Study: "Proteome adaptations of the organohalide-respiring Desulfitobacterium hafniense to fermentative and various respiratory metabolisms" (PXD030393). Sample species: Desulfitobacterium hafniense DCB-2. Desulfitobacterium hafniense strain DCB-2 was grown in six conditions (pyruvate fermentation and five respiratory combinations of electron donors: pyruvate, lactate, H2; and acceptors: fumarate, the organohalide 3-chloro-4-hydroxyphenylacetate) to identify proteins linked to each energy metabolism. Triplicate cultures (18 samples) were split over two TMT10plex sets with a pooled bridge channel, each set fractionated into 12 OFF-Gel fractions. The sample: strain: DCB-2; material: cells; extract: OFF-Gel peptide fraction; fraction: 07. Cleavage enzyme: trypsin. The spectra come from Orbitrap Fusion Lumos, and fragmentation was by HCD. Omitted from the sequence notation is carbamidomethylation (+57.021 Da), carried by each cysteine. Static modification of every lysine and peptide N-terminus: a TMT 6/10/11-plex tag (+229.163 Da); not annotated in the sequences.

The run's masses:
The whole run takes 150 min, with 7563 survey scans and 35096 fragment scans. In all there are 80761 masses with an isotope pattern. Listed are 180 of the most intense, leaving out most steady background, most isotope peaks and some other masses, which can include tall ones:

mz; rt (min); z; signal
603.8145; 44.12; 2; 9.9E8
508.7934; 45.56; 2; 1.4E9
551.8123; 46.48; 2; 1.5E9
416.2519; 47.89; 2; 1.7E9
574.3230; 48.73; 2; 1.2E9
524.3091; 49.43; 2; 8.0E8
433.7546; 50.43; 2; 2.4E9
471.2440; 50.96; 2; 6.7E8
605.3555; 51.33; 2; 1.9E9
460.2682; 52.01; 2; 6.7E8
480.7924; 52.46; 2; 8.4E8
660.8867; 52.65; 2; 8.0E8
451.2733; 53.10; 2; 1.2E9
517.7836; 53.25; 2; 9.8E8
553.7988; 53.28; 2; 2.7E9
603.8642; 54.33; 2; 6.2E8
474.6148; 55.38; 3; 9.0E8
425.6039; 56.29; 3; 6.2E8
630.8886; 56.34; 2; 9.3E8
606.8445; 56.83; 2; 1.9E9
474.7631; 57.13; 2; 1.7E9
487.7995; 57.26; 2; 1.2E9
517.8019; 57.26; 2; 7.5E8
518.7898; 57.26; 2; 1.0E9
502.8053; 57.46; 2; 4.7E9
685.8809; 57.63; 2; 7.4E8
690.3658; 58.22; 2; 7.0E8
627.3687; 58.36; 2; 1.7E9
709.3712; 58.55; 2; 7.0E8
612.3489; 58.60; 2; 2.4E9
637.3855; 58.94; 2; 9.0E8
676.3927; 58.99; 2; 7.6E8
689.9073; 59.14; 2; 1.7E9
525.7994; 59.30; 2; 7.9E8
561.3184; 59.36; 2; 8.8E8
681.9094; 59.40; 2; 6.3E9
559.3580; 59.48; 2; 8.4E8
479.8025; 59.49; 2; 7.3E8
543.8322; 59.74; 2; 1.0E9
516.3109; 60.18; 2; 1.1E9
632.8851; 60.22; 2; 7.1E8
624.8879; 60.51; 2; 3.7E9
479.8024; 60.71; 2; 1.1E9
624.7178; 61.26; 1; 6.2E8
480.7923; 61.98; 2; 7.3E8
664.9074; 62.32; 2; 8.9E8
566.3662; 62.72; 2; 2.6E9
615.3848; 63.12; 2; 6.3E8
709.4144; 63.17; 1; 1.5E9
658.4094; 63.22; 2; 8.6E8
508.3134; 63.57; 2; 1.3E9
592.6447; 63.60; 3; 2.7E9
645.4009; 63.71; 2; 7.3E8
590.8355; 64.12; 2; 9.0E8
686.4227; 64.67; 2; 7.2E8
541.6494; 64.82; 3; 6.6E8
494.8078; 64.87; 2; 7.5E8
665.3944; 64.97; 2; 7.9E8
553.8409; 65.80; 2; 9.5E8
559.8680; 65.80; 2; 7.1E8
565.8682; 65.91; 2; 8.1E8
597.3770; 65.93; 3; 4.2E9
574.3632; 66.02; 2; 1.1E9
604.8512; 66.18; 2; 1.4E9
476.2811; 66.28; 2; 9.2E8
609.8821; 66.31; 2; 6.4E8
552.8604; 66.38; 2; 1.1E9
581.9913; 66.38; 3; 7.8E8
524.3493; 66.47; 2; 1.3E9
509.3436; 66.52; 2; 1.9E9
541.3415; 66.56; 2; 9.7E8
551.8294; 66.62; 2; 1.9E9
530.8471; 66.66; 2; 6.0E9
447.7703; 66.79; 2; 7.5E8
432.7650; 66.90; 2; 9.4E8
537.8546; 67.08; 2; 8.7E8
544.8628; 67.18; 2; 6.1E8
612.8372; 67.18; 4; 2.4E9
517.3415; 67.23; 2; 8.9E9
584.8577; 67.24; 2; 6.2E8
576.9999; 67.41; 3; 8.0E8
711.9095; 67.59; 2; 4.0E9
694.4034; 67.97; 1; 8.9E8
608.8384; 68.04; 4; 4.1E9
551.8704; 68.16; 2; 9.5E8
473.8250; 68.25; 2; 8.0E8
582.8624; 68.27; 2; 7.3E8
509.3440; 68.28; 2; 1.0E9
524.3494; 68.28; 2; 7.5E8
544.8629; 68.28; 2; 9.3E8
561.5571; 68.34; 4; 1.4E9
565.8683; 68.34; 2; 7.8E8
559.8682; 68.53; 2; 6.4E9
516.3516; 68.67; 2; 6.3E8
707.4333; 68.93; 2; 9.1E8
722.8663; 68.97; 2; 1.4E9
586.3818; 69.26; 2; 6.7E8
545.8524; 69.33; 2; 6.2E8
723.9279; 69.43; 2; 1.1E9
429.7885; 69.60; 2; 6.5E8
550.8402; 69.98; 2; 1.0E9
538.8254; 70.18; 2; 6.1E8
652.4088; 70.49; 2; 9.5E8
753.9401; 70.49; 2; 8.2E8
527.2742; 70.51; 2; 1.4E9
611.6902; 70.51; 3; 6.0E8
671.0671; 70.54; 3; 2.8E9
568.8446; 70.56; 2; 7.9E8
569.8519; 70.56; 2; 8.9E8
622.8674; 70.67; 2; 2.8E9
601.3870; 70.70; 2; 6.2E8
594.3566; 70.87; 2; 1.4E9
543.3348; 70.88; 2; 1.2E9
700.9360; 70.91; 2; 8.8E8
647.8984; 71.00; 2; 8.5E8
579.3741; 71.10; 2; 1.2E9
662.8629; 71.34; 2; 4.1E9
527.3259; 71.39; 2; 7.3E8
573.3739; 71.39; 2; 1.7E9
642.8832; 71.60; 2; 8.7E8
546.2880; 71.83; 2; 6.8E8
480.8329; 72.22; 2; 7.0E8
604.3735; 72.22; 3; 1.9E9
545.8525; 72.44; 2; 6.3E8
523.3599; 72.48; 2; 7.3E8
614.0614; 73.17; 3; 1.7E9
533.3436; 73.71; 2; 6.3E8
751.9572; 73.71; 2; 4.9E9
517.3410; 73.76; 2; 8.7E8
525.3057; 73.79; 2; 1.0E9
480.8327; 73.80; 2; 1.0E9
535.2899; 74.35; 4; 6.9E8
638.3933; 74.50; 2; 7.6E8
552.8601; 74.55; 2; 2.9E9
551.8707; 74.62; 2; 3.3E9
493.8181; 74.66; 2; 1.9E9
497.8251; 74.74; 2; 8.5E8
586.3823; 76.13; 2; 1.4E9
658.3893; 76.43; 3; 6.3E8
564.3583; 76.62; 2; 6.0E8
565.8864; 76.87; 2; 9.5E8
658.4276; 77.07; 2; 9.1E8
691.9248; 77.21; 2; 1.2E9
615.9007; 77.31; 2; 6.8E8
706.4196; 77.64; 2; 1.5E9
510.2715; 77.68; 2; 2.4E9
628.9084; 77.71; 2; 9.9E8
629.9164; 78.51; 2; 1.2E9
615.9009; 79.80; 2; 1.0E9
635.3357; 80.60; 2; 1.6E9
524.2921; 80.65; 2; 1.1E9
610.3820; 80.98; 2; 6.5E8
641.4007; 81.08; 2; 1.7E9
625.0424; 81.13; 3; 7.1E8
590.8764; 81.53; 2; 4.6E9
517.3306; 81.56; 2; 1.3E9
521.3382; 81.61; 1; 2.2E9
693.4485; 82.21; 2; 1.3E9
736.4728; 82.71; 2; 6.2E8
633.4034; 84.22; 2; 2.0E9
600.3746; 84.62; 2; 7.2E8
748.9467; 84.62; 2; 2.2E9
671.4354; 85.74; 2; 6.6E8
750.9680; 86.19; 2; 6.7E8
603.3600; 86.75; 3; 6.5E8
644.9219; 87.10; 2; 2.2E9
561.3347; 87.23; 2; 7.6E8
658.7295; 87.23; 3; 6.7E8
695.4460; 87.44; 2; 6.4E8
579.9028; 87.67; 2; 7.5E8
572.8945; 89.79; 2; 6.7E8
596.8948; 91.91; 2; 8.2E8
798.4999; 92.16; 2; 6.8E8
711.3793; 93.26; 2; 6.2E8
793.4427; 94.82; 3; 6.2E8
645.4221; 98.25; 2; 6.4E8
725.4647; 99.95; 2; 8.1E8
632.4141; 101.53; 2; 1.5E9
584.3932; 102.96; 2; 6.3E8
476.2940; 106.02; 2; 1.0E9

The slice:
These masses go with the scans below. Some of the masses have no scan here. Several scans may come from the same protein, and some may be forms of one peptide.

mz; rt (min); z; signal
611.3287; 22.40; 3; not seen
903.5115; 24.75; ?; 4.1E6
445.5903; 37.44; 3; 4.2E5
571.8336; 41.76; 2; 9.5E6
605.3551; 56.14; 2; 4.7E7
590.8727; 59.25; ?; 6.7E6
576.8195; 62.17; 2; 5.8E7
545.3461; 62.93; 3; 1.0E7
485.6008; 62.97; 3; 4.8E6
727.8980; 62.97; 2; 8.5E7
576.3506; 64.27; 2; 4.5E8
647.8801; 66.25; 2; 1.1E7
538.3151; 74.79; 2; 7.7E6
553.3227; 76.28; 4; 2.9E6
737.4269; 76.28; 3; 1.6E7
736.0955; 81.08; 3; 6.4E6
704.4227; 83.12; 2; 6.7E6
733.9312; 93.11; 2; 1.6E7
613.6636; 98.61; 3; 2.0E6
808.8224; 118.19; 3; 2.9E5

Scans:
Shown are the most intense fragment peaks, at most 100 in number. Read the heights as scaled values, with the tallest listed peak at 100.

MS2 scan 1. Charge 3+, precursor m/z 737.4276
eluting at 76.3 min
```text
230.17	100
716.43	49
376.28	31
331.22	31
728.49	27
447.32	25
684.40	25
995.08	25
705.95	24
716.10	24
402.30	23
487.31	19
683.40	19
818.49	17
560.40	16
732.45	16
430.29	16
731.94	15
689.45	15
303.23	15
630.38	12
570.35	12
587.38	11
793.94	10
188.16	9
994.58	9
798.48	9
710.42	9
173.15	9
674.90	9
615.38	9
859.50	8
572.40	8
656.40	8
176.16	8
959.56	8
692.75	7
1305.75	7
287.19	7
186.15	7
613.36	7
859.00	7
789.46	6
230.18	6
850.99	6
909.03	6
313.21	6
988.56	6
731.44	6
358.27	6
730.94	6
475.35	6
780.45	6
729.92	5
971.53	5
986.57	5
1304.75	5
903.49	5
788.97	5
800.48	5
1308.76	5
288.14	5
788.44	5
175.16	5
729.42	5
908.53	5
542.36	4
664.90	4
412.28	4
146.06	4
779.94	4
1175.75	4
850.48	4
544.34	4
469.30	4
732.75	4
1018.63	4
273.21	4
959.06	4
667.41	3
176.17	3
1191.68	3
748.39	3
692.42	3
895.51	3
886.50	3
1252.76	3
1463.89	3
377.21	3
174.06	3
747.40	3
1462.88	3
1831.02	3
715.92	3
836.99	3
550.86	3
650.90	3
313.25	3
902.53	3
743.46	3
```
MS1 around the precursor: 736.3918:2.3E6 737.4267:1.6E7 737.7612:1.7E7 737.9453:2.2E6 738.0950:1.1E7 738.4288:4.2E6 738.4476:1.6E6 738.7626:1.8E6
Sequences that fit:
1. TVGM[Oxidation]NPW[Trp->Kynurenin]KEEIAK	0.90
Protein: Malate dehydrogenase (Oxaloacetate-decarboxylating) (NADP(+)) (Dhaf_3085, B8G047)
Assigned peaks: 230.17: cleaved tag, 303.23: a1, 331.22: b1, 358.27: y1-H2O, 376.28: y1, 402.30: a2, 412.28: b2-H2O, 430.29: b2, 447.32: y2, 469.30: b3-H2O, 487.31: b3, 560.40: y3, 570.35: b4-CH4SO, 674.90: y7-NH3++, 684.40: b5-CH4SO, 689.45: y4, 716.10: parent-CH4SO+++, 716.43: parent-CH4SO+++ isotope, 731.94: y8++, 732.45: y8++ isotope, 748.39: b5, 780.45: y9-NH3++, 788.97: y9++, 800.48: y5-H2O, 818.49: y5, 903.49: int(PW[Trp->Kynurenin]KEE), 971.53: b7-CH4SO, 1175.75: y6, 1462.88: y8, 1463.89: y8 isotope

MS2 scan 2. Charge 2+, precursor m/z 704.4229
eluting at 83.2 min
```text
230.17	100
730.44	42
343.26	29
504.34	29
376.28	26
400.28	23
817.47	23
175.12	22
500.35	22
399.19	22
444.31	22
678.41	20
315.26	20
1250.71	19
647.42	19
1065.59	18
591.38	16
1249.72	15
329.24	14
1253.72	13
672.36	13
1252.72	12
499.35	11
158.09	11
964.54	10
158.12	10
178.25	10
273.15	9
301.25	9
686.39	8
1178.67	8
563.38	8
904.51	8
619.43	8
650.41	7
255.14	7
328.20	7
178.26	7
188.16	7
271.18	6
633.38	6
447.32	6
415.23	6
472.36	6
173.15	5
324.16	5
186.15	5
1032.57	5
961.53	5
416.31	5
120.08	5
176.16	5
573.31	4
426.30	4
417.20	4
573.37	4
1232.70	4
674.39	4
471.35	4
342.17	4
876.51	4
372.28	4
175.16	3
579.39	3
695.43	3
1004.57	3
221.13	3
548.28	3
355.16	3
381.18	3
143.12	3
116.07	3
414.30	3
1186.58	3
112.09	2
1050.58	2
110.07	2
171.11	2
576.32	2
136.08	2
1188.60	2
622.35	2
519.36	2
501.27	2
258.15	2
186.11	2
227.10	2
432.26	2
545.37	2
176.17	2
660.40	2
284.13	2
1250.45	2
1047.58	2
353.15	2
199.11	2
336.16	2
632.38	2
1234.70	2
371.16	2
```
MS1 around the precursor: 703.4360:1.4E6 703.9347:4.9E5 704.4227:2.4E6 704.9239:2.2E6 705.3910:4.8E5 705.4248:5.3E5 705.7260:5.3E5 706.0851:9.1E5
Sequences that fit:
1. LTFSPEGAK	0.99
Protein: Multifunctional fusion protein (secD, B8FQU8)
Assigned peaks: 120.08: Imm-F, 230.17: cleaved tag, 284.13: int(PEG), 315.26: a1, 336.16: int(TFS), 343.26: b1, 355.16: int(PEGA), 371.16: int(SPEG), 376.28: y1, 416.31: a2, 426.30: b2-H2O, 444.31: b2, 447.32: y2, 504.34: y3, 563.38: a3, 573.37: b3-H2O, 591.38: b3, 633.38: y4, 650.41: a4, 660.40: b4-H2O, 678.41: b4, 730.44: y5, 817.47: y6, 876.51: a6, 904.51: b6, 961.53: b7, 964.54: y7, 1004.57: a8, 1032.57: b8, 1047.58: y8-H2O, 1065.59: y8

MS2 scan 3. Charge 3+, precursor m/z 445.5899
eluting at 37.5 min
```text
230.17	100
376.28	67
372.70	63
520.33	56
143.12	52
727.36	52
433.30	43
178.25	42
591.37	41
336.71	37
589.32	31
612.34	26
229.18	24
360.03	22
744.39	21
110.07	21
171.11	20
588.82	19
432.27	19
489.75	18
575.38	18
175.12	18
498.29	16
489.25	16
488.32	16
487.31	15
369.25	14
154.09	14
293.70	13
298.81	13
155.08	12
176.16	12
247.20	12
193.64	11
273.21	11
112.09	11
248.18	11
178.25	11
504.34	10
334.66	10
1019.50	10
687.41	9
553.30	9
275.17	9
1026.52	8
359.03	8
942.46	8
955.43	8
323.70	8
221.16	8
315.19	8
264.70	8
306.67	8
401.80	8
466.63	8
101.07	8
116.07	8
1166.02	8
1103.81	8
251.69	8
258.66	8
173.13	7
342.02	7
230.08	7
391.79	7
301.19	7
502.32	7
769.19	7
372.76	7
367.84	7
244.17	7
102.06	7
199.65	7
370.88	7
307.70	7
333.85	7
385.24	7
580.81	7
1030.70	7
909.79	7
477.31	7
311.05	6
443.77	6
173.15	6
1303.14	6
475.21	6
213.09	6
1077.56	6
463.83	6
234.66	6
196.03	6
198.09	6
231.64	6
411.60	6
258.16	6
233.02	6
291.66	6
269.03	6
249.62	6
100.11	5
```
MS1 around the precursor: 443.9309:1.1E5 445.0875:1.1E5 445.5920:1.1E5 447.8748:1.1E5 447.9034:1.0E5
Sequences that fit:
1. RENDASGK	0.98
Protein: Multifunctional fusion protein (secD, B8FQU8)
Assigned peaks: 102.06: Imm-E, 112.09: Imm-R-NH3, 193.64: b1++, 230.17: cleaved tag, 258.16: b2++, 306.67: b3-NH3++, 315.19: b3++, 372.70: b4++, 376.28: y1, 433.30: y2, 498.29: b2-NH3, 502.32: y3-H2O, 520.33: y3, 591.37: y4, 612.34: b3-NH3, 727.36: b4-NH3, 744.39: b4, 942.46: b7-NH3

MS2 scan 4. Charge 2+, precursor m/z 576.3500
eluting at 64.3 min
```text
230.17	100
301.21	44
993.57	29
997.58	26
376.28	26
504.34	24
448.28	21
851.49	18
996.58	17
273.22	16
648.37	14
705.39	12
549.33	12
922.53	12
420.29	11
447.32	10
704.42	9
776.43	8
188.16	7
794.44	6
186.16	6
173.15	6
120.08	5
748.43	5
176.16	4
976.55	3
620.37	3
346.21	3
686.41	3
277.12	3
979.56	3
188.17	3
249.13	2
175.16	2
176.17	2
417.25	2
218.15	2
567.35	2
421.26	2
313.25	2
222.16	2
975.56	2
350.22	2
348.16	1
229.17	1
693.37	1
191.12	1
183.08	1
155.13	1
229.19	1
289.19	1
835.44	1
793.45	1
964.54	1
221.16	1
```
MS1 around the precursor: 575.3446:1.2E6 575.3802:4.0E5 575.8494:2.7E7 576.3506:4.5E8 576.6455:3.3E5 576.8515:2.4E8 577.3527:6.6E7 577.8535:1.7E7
Sequences that fit:
1. AFEAGAK	0.95
Protein: Malate dehydrogenase (Oxaloacetate-decarboxylating) (NADP(+)) (Dhaf_3085, B8G047)
Assigned peaks: 120.08: Imm-F, 230.17: cleaved tag, 249.13: int(FE-CO), 273.22: a1, 277.12: int(FE), 301.21: b1, 348.16: int(FEA), 376.28: y1, 420.29: a2, 447.32: y2, 448.28: b2, 504.34: y3, 549.33: a3, 567.35: parent-H2O++, 620.37: a4, 648.37: b4, 686.41: y5-H2O, 704.42: y5, 705.39: b5, 748.43: a6, 776.43: b6, 851.49: y6

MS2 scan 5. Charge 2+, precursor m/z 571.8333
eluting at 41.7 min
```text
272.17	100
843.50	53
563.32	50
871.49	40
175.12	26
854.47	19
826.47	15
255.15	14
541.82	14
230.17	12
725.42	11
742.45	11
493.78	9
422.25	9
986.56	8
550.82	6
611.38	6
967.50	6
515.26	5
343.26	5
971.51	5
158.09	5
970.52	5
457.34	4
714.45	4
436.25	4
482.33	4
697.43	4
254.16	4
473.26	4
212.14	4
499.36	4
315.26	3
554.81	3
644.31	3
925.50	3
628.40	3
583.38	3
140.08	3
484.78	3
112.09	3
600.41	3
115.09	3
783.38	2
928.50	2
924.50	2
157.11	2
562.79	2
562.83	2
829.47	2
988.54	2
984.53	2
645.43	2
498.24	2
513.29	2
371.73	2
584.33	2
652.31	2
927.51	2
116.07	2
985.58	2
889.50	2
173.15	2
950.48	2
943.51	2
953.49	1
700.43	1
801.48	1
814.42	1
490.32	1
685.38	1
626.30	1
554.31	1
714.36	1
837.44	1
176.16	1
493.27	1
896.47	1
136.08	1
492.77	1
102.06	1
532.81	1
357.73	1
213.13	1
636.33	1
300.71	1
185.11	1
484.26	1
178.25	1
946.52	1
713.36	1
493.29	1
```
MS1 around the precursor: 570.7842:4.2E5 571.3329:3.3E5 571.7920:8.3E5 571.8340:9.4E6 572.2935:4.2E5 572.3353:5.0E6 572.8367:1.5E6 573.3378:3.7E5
Sequences that fit:
1. IRENEPR	0.99
Protein: Multifunctional fusion protein (secD, B8FQU8)
Assigned peaks: 102.06: Imm-E, 112.09: Imm-R-NH3, 157.11: y1-H2O, 158.09: y1-NH3, 175.12: y1, 230.17: cleaved tag, 254.16: y2-H2O, 255.15: y2-NH3, 272.17: y2, 315.26: a1, 343.26: b1, 371.73: b4++, 436.25: b5++, 482.33: b2-NH3, 484.78: b6++, 498.24: y4-NH3, 499.36: b2, 515.26: y4, 562.83: parent-H2O++, 563.32: parent-NH3++, 600.41: a3, 611.38: b3-NH3, 626.30: y5-H2O, 628.40: b3, 644.31: y5, 714.45: a4, 725.42: b4-NH3, 742.45: b4, 783.38: y6-NH3, 843.50: a5, 854.47: b5-NH3, 871.49: b5

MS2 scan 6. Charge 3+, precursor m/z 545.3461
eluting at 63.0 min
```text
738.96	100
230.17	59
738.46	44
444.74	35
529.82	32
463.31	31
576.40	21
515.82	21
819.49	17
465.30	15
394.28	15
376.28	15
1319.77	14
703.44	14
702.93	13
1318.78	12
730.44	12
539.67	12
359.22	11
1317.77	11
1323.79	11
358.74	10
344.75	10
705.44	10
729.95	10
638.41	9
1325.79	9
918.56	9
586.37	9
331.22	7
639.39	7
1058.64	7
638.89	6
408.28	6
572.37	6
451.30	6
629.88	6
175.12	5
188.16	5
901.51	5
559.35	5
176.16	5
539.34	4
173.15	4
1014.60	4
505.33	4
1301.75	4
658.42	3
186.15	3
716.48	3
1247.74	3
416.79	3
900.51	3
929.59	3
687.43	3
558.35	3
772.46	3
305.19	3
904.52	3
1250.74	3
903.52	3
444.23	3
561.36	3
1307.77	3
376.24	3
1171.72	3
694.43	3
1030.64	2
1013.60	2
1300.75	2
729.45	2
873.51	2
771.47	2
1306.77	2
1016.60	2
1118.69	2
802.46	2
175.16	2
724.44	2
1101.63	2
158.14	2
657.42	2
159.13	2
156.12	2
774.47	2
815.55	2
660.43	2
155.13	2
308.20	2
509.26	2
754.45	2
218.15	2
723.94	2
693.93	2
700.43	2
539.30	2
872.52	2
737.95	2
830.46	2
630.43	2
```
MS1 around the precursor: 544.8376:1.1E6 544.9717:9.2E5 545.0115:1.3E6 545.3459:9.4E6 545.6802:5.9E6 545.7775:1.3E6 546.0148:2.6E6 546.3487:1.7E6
Sequences that fit:
1. EKVNELSK	0.99
Protein: Alpha-S1-casein (CSN1S1, P02662, Bos taurus), a common contaminant
Assigned peaks: 230.17: cleaved tag, 331.22: a1, 358.74: b2++, 359.22: b1, 376.28: y1, 408.28: b3++, 463.31: y2, 465.30: b4++, 529.82: b5++, 539.34: parent-H2O+++, 539.67: parent-NH3+++, 576.40: y3, 586.37: b6++, 629.88: b7++, 638.41: y7++, 687.43: y4-H2O, 700.43: int(KVNE), 705.44: y4, 716.48: b2, 802.46: y5-NH3, 815.55: b3, 819.49: y5, 918.56: y6, 929.59: b4, 1030.64: a5, 1058.64: b5, 1171.72: b6

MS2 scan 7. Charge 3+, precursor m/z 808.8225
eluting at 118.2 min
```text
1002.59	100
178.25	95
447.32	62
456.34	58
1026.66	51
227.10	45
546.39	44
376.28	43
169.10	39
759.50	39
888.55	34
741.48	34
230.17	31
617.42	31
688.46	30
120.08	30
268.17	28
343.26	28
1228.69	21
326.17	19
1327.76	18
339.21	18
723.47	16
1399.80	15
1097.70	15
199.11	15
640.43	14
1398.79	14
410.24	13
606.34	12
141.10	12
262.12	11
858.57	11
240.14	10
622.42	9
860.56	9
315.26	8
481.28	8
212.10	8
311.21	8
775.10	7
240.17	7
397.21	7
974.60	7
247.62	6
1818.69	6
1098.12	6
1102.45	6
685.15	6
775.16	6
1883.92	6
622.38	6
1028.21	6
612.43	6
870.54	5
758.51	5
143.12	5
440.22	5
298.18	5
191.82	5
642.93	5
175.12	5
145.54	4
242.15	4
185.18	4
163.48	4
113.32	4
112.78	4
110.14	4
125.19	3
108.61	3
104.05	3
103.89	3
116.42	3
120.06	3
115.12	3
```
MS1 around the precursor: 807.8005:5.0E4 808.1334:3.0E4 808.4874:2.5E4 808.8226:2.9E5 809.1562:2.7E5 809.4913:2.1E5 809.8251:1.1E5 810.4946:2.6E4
Sequences that fit:
1. IIPSTFNPEVAPAVAAAVAK	0.99
Protein: Malate dehydrogenase (Oxaloacetate-decarboxylating) (NADP(+)) (Dhaf_3085, B8G047)
Assigned peaks: 120.08: Imm-F, 141.10: int(AP-CO), 169.10: int(AP), 199.11: int(PE-CO), 212.10: int(NP), 227.10: int(PE), 230.17: cleaved tag, 240.14: int(APA), 242.15: int(AVA), 262.12: int(FN), 268.17: int(VAP), 298.18: int(IPS), 315.26: a1, 326.17: int(PEV), 339.21: int(VAPA), 343.26: b1, 376.28: y1, 397.21: int(PEVA), 410.24: int(PAVAA), 440.22: int(NPEV), 447.32: y2, 456.34: b2, 481.28: int(PAVAAA), 546.39: y3, 612.43: a4, 617.42: y4, 622.42: b4-H2O, 640.43: b4, 688.46: y5, 723.47: b5-H2O, 741.48: b5, 759.50: y6, 858.57: y7, 860.56: a6, 870.54: b6-H2O, 888.55: b6, 974.60: a7, 1002.59: b7, 1026.66: y9, 1097.70: y10, 1228.69: b9, 1327.76: b10, 1398.79: b11, 1399.80: b11 isotope

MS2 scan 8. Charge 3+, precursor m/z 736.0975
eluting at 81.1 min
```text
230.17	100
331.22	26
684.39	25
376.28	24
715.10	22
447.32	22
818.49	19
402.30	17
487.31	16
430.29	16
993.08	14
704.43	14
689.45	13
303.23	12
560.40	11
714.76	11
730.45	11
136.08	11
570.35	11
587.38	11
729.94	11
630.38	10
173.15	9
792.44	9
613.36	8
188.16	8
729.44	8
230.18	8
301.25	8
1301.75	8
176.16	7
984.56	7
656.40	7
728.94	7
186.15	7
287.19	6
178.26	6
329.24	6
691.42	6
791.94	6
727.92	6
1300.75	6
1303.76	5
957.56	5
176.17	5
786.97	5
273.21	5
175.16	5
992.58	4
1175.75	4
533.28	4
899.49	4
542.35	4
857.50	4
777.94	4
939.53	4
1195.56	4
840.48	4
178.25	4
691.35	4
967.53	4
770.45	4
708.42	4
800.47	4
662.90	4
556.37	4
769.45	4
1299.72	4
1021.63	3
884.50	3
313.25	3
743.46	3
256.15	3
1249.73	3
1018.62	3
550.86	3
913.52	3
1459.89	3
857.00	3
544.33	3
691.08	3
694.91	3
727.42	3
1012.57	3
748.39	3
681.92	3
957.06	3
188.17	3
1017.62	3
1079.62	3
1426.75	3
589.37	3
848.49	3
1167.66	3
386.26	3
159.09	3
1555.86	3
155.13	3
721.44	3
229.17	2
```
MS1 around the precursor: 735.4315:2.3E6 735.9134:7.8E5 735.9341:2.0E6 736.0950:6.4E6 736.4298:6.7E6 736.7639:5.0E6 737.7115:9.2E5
Compared with scan 1, this peptide measures about 3.99 Da lighter. Recurring here: that scan's b3, b5, y1, y2, y3, y4, y5 and y6. Moved by the same mass, divided by the ion's charge: that scan's y8++ to 729.94, y9++ to 786.97.
Sequences that fit:
1. TVGM[Oxidation]NPWKEEIAK	0.99
Protein: Malate dehydrogenase (Oxaloacetate-decarboxylating) (NADP(+)) (Dhaf_3085, B8G047)
Assigned peaks: 159.09: Imm-W, 230.17: cleaved tag, 303.23: a1, 331.22: b1, 376.28: y1, 402.30: a2, 430.29: b2, 447.32: y2, 487.31: b3, 560.40: y3, 570.35: b4-CH4SO, 684.39: b5-CH4SO, 689.45: y4, 714.76: parent-CH4SO+++, 715.10: parent-CH4SO+++ isotope, 721.44: y8-NH3++, 729.44: int(KEEI), 729.94: y8++, 730.45: y8++ isotope, 748.39: b5, 770.45: int(PWKE), 786.97: y9++, 800.47: y5-H2O, 818.49: y5, 899.49: int(PWKEE), 967.53: b7-CH4SO, 1012.57: int(PWKEEI), 1175.75: y6

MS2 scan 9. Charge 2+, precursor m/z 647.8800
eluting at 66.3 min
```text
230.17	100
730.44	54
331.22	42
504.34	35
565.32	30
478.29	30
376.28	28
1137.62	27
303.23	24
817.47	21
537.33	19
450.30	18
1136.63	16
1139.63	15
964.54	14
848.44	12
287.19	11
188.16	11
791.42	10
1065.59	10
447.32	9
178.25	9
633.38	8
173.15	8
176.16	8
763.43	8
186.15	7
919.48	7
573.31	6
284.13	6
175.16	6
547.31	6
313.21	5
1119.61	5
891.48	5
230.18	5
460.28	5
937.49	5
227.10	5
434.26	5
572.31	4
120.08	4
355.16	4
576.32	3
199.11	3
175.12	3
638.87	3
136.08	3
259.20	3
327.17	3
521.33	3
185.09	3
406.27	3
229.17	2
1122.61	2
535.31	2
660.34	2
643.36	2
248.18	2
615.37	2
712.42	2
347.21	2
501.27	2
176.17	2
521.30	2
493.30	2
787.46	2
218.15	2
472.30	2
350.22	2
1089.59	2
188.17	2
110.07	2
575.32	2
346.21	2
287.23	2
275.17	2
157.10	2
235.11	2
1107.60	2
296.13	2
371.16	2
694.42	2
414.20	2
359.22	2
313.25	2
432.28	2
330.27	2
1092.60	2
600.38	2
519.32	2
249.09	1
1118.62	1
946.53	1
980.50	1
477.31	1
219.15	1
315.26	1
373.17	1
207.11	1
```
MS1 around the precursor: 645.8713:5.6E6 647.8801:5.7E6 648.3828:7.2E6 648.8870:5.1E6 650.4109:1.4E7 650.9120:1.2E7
Against scan 2, this peptide measures about 113.09 Da lighter. Shared peaks include that scan's y1, y2, y3, y4, y5, y6 and y7. Shifted by that mass: that scan's b2 to 331.22 (b1 here), b3 to 478.29 (b2 here), b4 to 565.32 (b3 here), b6 to 791.42 (b5 here), b7 to 848.44 (b6 here).
Sequences that fit:
1. TFSPEGAK	0.99
Protein: Multifunctional fusion protein (secD, B8FQU8)
Assigned peaks: 120.08: Imm-F, 157.10: int(SP-CO), 185.09: int(SP), 199.11: int(PE-CO), 207.11: int(FS-CO), 227.10: int(PE), 230.17: cleaved tag, 235.11: int(FS), 284.13: int(PEG), 303.23: a1, 331.22: b1, 355.16: int(PEGA), 371.16: int(SPEG), 376.28: y1, 447.32: y2, 450.30: a2, 460.28: b2-H2O, 478.29: b2, 504.34: y3, 537.33: a3, 547.31: b3-H2O, 565.32: b3, 615.37: y4-H2O, 633.38: y4, 638.87: parent-H2O++, 712.42: y5-H2O, 730.44: y5, 763.43: a5, 791.42: b5, 817.47: y6, 848.44: b6, 891.48: a7, 919.48: b7, 946.53: y7-H2O, 964.54: y7

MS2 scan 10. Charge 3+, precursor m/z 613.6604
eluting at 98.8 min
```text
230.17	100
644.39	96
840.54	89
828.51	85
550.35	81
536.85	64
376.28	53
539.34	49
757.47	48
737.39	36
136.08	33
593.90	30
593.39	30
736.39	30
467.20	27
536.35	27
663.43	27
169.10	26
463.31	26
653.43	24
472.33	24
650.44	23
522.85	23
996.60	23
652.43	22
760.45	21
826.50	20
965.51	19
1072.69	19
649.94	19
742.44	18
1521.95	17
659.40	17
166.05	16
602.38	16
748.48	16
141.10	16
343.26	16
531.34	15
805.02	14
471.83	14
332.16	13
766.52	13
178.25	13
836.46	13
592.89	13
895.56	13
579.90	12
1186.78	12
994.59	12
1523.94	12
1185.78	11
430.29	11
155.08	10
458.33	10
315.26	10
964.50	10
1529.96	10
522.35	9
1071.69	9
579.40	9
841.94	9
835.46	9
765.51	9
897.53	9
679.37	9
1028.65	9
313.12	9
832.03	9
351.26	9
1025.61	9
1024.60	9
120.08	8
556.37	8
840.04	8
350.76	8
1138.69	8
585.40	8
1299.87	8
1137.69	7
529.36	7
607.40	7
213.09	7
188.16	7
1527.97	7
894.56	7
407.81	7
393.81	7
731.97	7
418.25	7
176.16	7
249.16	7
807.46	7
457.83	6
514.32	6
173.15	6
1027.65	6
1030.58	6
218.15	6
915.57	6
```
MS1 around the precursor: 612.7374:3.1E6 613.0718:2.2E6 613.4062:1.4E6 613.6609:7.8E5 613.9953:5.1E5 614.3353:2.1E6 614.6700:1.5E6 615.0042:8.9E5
Sequences that fit: unidentified

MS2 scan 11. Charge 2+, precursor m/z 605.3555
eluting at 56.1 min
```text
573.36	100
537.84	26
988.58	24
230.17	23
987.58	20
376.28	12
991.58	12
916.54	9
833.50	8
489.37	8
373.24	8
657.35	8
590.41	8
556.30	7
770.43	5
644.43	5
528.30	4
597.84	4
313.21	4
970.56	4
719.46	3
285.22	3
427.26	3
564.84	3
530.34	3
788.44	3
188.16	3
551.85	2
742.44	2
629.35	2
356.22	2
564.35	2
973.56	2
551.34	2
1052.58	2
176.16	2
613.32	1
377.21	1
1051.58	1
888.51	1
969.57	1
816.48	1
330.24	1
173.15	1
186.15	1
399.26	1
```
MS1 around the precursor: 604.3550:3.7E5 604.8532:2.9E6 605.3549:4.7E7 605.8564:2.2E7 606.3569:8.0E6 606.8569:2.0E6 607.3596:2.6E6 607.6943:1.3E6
Sequences that fit:
1. M[Oxidation]ASEGIK	0.30
Protein: SsrA-binding protein (smpB, B8FXV6), if the peptide is right
Assigned peaks: 230.17: cleaved tag, 376.28: y1, 377.21: b1, 489.37: y2, 816.48: y6-NH3, 833.50: y6

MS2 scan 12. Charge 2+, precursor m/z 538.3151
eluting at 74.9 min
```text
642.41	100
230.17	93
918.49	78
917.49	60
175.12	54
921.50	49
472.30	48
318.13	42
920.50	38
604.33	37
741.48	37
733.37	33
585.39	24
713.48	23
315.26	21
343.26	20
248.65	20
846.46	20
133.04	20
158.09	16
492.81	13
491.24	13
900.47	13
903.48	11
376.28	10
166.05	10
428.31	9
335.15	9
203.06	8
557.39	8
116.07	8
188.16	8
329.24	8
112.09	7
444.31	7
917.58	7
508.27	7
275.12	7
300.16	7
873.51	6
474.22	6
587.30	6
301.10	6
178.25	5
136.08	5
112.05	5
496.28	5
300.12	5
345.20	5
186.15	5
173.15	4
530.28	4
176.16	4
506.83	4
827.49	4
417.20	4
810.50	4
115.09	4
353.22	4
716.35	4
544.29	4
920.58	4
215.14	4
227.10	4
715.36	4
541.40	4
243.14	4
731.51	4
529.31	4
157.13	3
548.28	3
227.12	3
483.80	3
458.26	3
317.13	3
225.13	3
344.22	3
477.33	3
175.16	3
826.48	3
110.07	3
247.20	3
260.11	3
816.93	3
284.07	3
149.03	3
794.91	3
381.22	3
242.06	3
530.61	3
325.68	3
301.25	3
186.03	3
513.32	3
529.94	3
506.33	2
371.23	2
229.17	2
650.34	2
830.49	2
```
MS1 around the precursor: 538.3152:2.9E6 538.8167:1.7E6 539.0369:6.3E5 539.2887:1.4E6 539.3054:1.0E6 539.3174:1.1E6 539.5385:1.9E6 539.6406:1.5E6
Sequences that fit:
1. IELGVCR	0.99
Protein: SsrA-binding protein (smpB, B8FXV6)
Assigned peaks: 112.09: Imm-R-NH3, 133.04: Imm-C(cam), 158.09: y1-NH3, 175.12: y1, 215.14: int(EL-CO), 225.13: int(EL-H2O), 230.17: cleaved tag, 243.14: int(EL), 260.11: int(VC), 300.16: int(ELG), 315.26: a1, 317.13: int(GVC), 318.13: y2-NH3, 335.15: y2, 343.26: b1, 417.20: y3-NH3, 444.31: a2, 472.30: b2, 474.22: y4-NH3, 491.24: y4, 529.31: parent-H2O++, 557.39: a3, 585.39: b3, 587.30: y5-NH3, 604.33: y5, 642.41: b4, 713.48: a5, 715.36: y6-H2O, 716.35: y6-NH3, 733.37: y6, 741.48: b5

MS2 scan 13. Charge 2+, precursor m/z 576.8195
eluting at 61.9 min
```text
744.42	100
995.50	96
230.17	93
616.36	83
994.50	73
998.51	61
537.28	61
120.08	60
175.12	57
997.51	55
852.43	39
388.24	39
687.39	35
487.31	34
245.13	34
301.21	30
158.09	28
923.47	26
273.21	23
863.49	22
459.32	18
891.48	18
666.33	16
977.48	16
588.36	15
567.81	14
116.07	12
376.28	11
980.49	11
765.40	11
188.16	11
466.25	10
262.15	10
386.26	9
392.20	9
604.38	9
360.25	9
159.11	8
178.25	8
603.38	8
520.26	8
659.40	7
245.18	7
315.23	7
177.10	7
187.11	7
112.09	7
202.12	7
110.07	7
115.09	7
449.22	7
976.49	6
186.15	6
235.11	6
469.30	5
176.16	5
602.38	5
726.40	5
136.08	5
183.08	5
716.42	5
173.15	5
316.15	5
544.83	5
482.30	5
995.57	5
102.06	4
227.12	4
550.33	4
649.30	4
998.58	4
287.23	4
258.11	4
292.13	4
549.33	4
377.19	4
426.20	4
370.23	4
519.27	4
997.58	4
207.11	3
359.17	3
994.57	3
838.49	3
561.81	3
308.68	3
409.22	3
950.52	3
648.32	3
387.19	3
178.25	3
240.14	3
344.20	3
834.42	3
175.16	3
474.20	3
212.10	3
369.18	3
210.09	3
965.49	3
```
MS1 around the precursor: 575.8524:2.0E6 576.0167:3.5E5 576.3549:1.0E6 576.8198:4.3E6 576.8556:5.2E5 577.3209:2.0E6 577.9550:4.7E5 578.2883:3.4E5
Sequences that fit:
1. ASVEAGFSR	0.99
Protein: Multifunctional fusion protein (secD, B8FQU8)
Assigned peaks: 102.06: Imm-E, 112.09: Imm-R-NH3, 120.08: Imm-F, 158.09: y1-NH3, 159.11: int(SV-CO), 175.12: y1, 187.11: int(SV), 207.11: int(FS-CO), 230.17: cleaved tag, 235.11: int(FS), 245.13: y2-NH3, 258.11: int(EAG), 262.15: y2, 273.21: a1, 292.13: int(GFS), 301.21: b1, 316.15: int(SVE), 360.25: a2, 370.23: b2-H2O, 387.19: int(SVEA), 388.24: b2, 392.20: y3-NH3, 409.22: y3, 449.22: y4-NH3, 459.32: a3, 466.25: y4, 469.30: b3-H2O, 487.31: b3, 519.27: y5-H2O, 520.26: y5-NH3, 537.28: y5, 567.81: parent-H2O++, 588.36: a4, 616.36: b4, 648.32: y6-H2O, 649.30: y6-NH3, 659.40: a5, 666.33: y6, 687.39: b5, 716.42: a6, 726.40: b6-H2O, 744.42: b6, 765.40: y7, 834.42: y8-H2O, 852.43: y8, 863.49: a7, 891.48: b7

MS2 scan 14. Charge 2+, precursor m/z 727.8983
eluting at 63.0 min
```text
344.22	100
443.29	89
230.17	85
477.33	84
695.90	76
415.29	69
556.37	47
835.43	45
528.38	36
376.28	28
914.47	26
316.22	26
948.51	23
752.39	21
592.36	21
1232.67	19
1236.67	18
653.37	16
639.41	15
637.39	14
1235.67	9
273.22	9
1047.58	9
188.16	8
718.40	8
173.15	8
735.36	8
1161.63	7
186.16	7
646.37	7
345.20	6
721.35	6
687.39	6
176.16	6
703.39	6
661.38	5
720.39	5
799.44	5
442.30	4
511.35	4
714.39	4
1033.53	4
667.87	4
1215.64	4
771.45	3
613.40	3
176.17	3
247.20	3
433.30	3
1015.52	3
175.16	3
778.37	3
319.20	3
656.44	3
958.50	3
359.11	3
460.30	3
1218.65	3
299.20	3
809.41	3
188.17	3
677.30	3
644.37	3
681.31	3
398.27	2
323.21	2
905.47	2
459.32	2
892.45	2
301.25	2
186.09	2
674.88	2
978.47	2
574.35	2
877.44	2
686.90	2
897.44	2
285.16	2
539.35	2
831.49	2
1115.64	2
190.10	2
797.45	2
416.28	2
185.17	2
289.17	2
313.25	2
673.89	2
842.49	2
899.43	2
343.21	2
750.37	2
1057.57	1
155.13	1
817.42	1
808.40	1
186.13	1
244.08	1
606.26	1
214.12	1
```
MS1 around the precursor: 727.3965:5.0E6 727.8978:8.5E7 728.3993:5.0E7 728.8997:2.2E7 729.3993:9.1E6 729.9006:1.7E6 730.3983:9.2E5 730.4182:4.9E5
Sequences that fit:
1. NVIM[Oxidation]CDTK	0.99
Protein: Malate dehydrogenase (Oxaloacetate-decarboxylating) (NADP(+)) (Dhaf_3085, B8G047)
Assigned peaks: 230.17: cleaved tag, 316.22: a1, 344.22: b1, 376.28: y1, 415.29: a2, 443.29: b2, 459.32: y2-H2O, 460.30: y2-NH3, 477.33: y2, 528.38: a3, 539.35: b3-NH3, 556.37: b3, 574.35: y3-H2O, 592.36: y3, 639.41: b4-CH4SO, 695.90: parent-CH4SO++, 735.36: y4-NH3, 752.39: y4, 799.44: b5-CH4SO, 835.43: y5-CH4SO, 899.43: y5, 914.47: b6-CH4SO, 948.51: y6-CH4SO, 978.47: b6, 1015.52: b7-CH4SO, 1047.58: y7-CH4SO

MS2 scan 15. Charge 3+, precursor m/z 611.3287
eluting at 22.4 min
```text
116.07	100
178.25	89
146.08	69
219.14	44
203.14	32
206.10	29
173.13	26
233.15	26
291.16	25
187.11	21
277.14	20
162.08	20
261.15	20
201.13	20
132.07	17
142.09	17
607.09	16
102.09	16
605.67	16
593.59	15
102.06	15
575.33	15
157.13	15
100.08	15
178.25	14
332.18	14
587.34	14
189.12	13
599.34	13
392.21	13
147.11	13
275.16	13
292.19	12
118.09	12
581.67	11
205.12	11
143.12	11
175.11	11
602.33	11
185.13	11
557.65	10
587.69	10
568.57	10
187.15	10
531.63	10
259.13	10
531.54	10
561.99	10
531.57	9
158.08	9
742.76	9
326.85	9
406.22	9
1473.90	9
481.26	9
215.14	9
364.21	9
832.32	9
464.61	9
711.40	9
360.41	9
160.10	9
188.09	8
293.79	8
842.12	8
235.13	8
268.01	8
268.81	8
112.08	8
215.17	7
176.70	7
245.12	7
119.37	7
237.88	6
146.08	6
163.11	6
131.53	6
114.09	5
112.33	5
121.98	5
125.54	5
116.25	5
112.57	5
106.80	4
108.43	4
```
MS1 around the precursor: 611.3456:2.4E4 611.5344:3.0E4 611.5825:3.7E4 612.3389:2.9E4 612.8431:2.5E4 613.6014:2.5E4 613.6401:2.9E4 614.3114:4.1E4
Sequences that fit: not identified

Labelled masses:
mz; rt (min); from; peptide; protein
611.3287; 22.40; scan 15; unassigned; -
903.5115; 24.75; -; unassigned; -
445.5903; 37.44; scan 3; RENDASGK; secD
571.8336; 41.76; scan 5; IRENEPR; secD
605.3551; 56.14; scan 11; M[Oxidation]ASEGIK (only a guess); smpB, if the peptide is right
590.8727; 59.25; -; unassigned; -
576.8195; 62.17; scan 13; ASVEAGFSR; secD
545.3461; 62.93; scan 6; EKVNELSK; CSN1S1 of Bos taurus, a contaminant
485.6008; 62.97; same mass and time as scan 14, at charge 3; NVIM[Oxidation]CDTK; Malate dehydrogenase (Oxaloacetate-decarboxylating) (NADP(+)) (B8G047)
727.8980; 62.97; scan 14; NVIM[Oxidation]CDTK; Malate dehydrogenase (Oxaloacetate-decarboxylating) (NADP(+)) (B8G047)
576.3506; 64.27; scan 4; AFEAGAK; Malate dehydrogenase (Oxaloacetate-decarboxylating) (NADP(+)) (B8G047)
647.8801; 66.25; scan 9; TFSPEGAK; secD
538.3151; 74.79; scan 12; IELGVCR; smpB
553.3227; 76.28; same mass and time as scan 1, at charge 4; TVGM[Oxidation]NPW[Trp->Kynurenin]KEEIAK; Malate dehydrogenase (Oxaloacetate-decarboxylating) (NADP(+)) (B8G047)
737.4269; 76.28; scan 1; TVGM[Oxidation]NPW[Trp->Kynurenin]KEEIAK; Malate dehydrogenase (Oxaloacetate-decarboxylating) (NADP(+)) (B8G047)
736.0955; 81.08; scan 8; TVGM[Oxidation]NPWKEEIAK; Malate dehydrogenase (Oxaloacetate-decarboxylating) (NADP(+)) (B8G047)
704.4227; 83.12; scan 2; LTFSPEGAK; secD
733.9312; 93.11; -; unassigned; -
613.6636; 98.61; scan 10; unassigned; -
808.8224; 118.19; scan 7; IIPSTFNPEVAPAVAAAVAK; Malate dehydrogenase (Oxaloacetate-decarboxylating) (NADP(+)) (B8G047)

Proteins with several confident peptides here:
- Scans 1, 4, 7, 8 and 14: 4 peptides of Malate dehydrogenase (Oxaloacetate-decarboxylating) (NADP(+)) (Dhaf_3085, B8G047). These scans cover residues 216-223, 231-243, 303-309 and 369-388 of its 418 residues.
- Scans 2, 3, 5, 9 and 13: 5 peptides of Multifunctional fusion protein (secD, B8FQU8). These scans cover residues 149-157, 327-335, 407-414 and 639-645 of its 735 residues.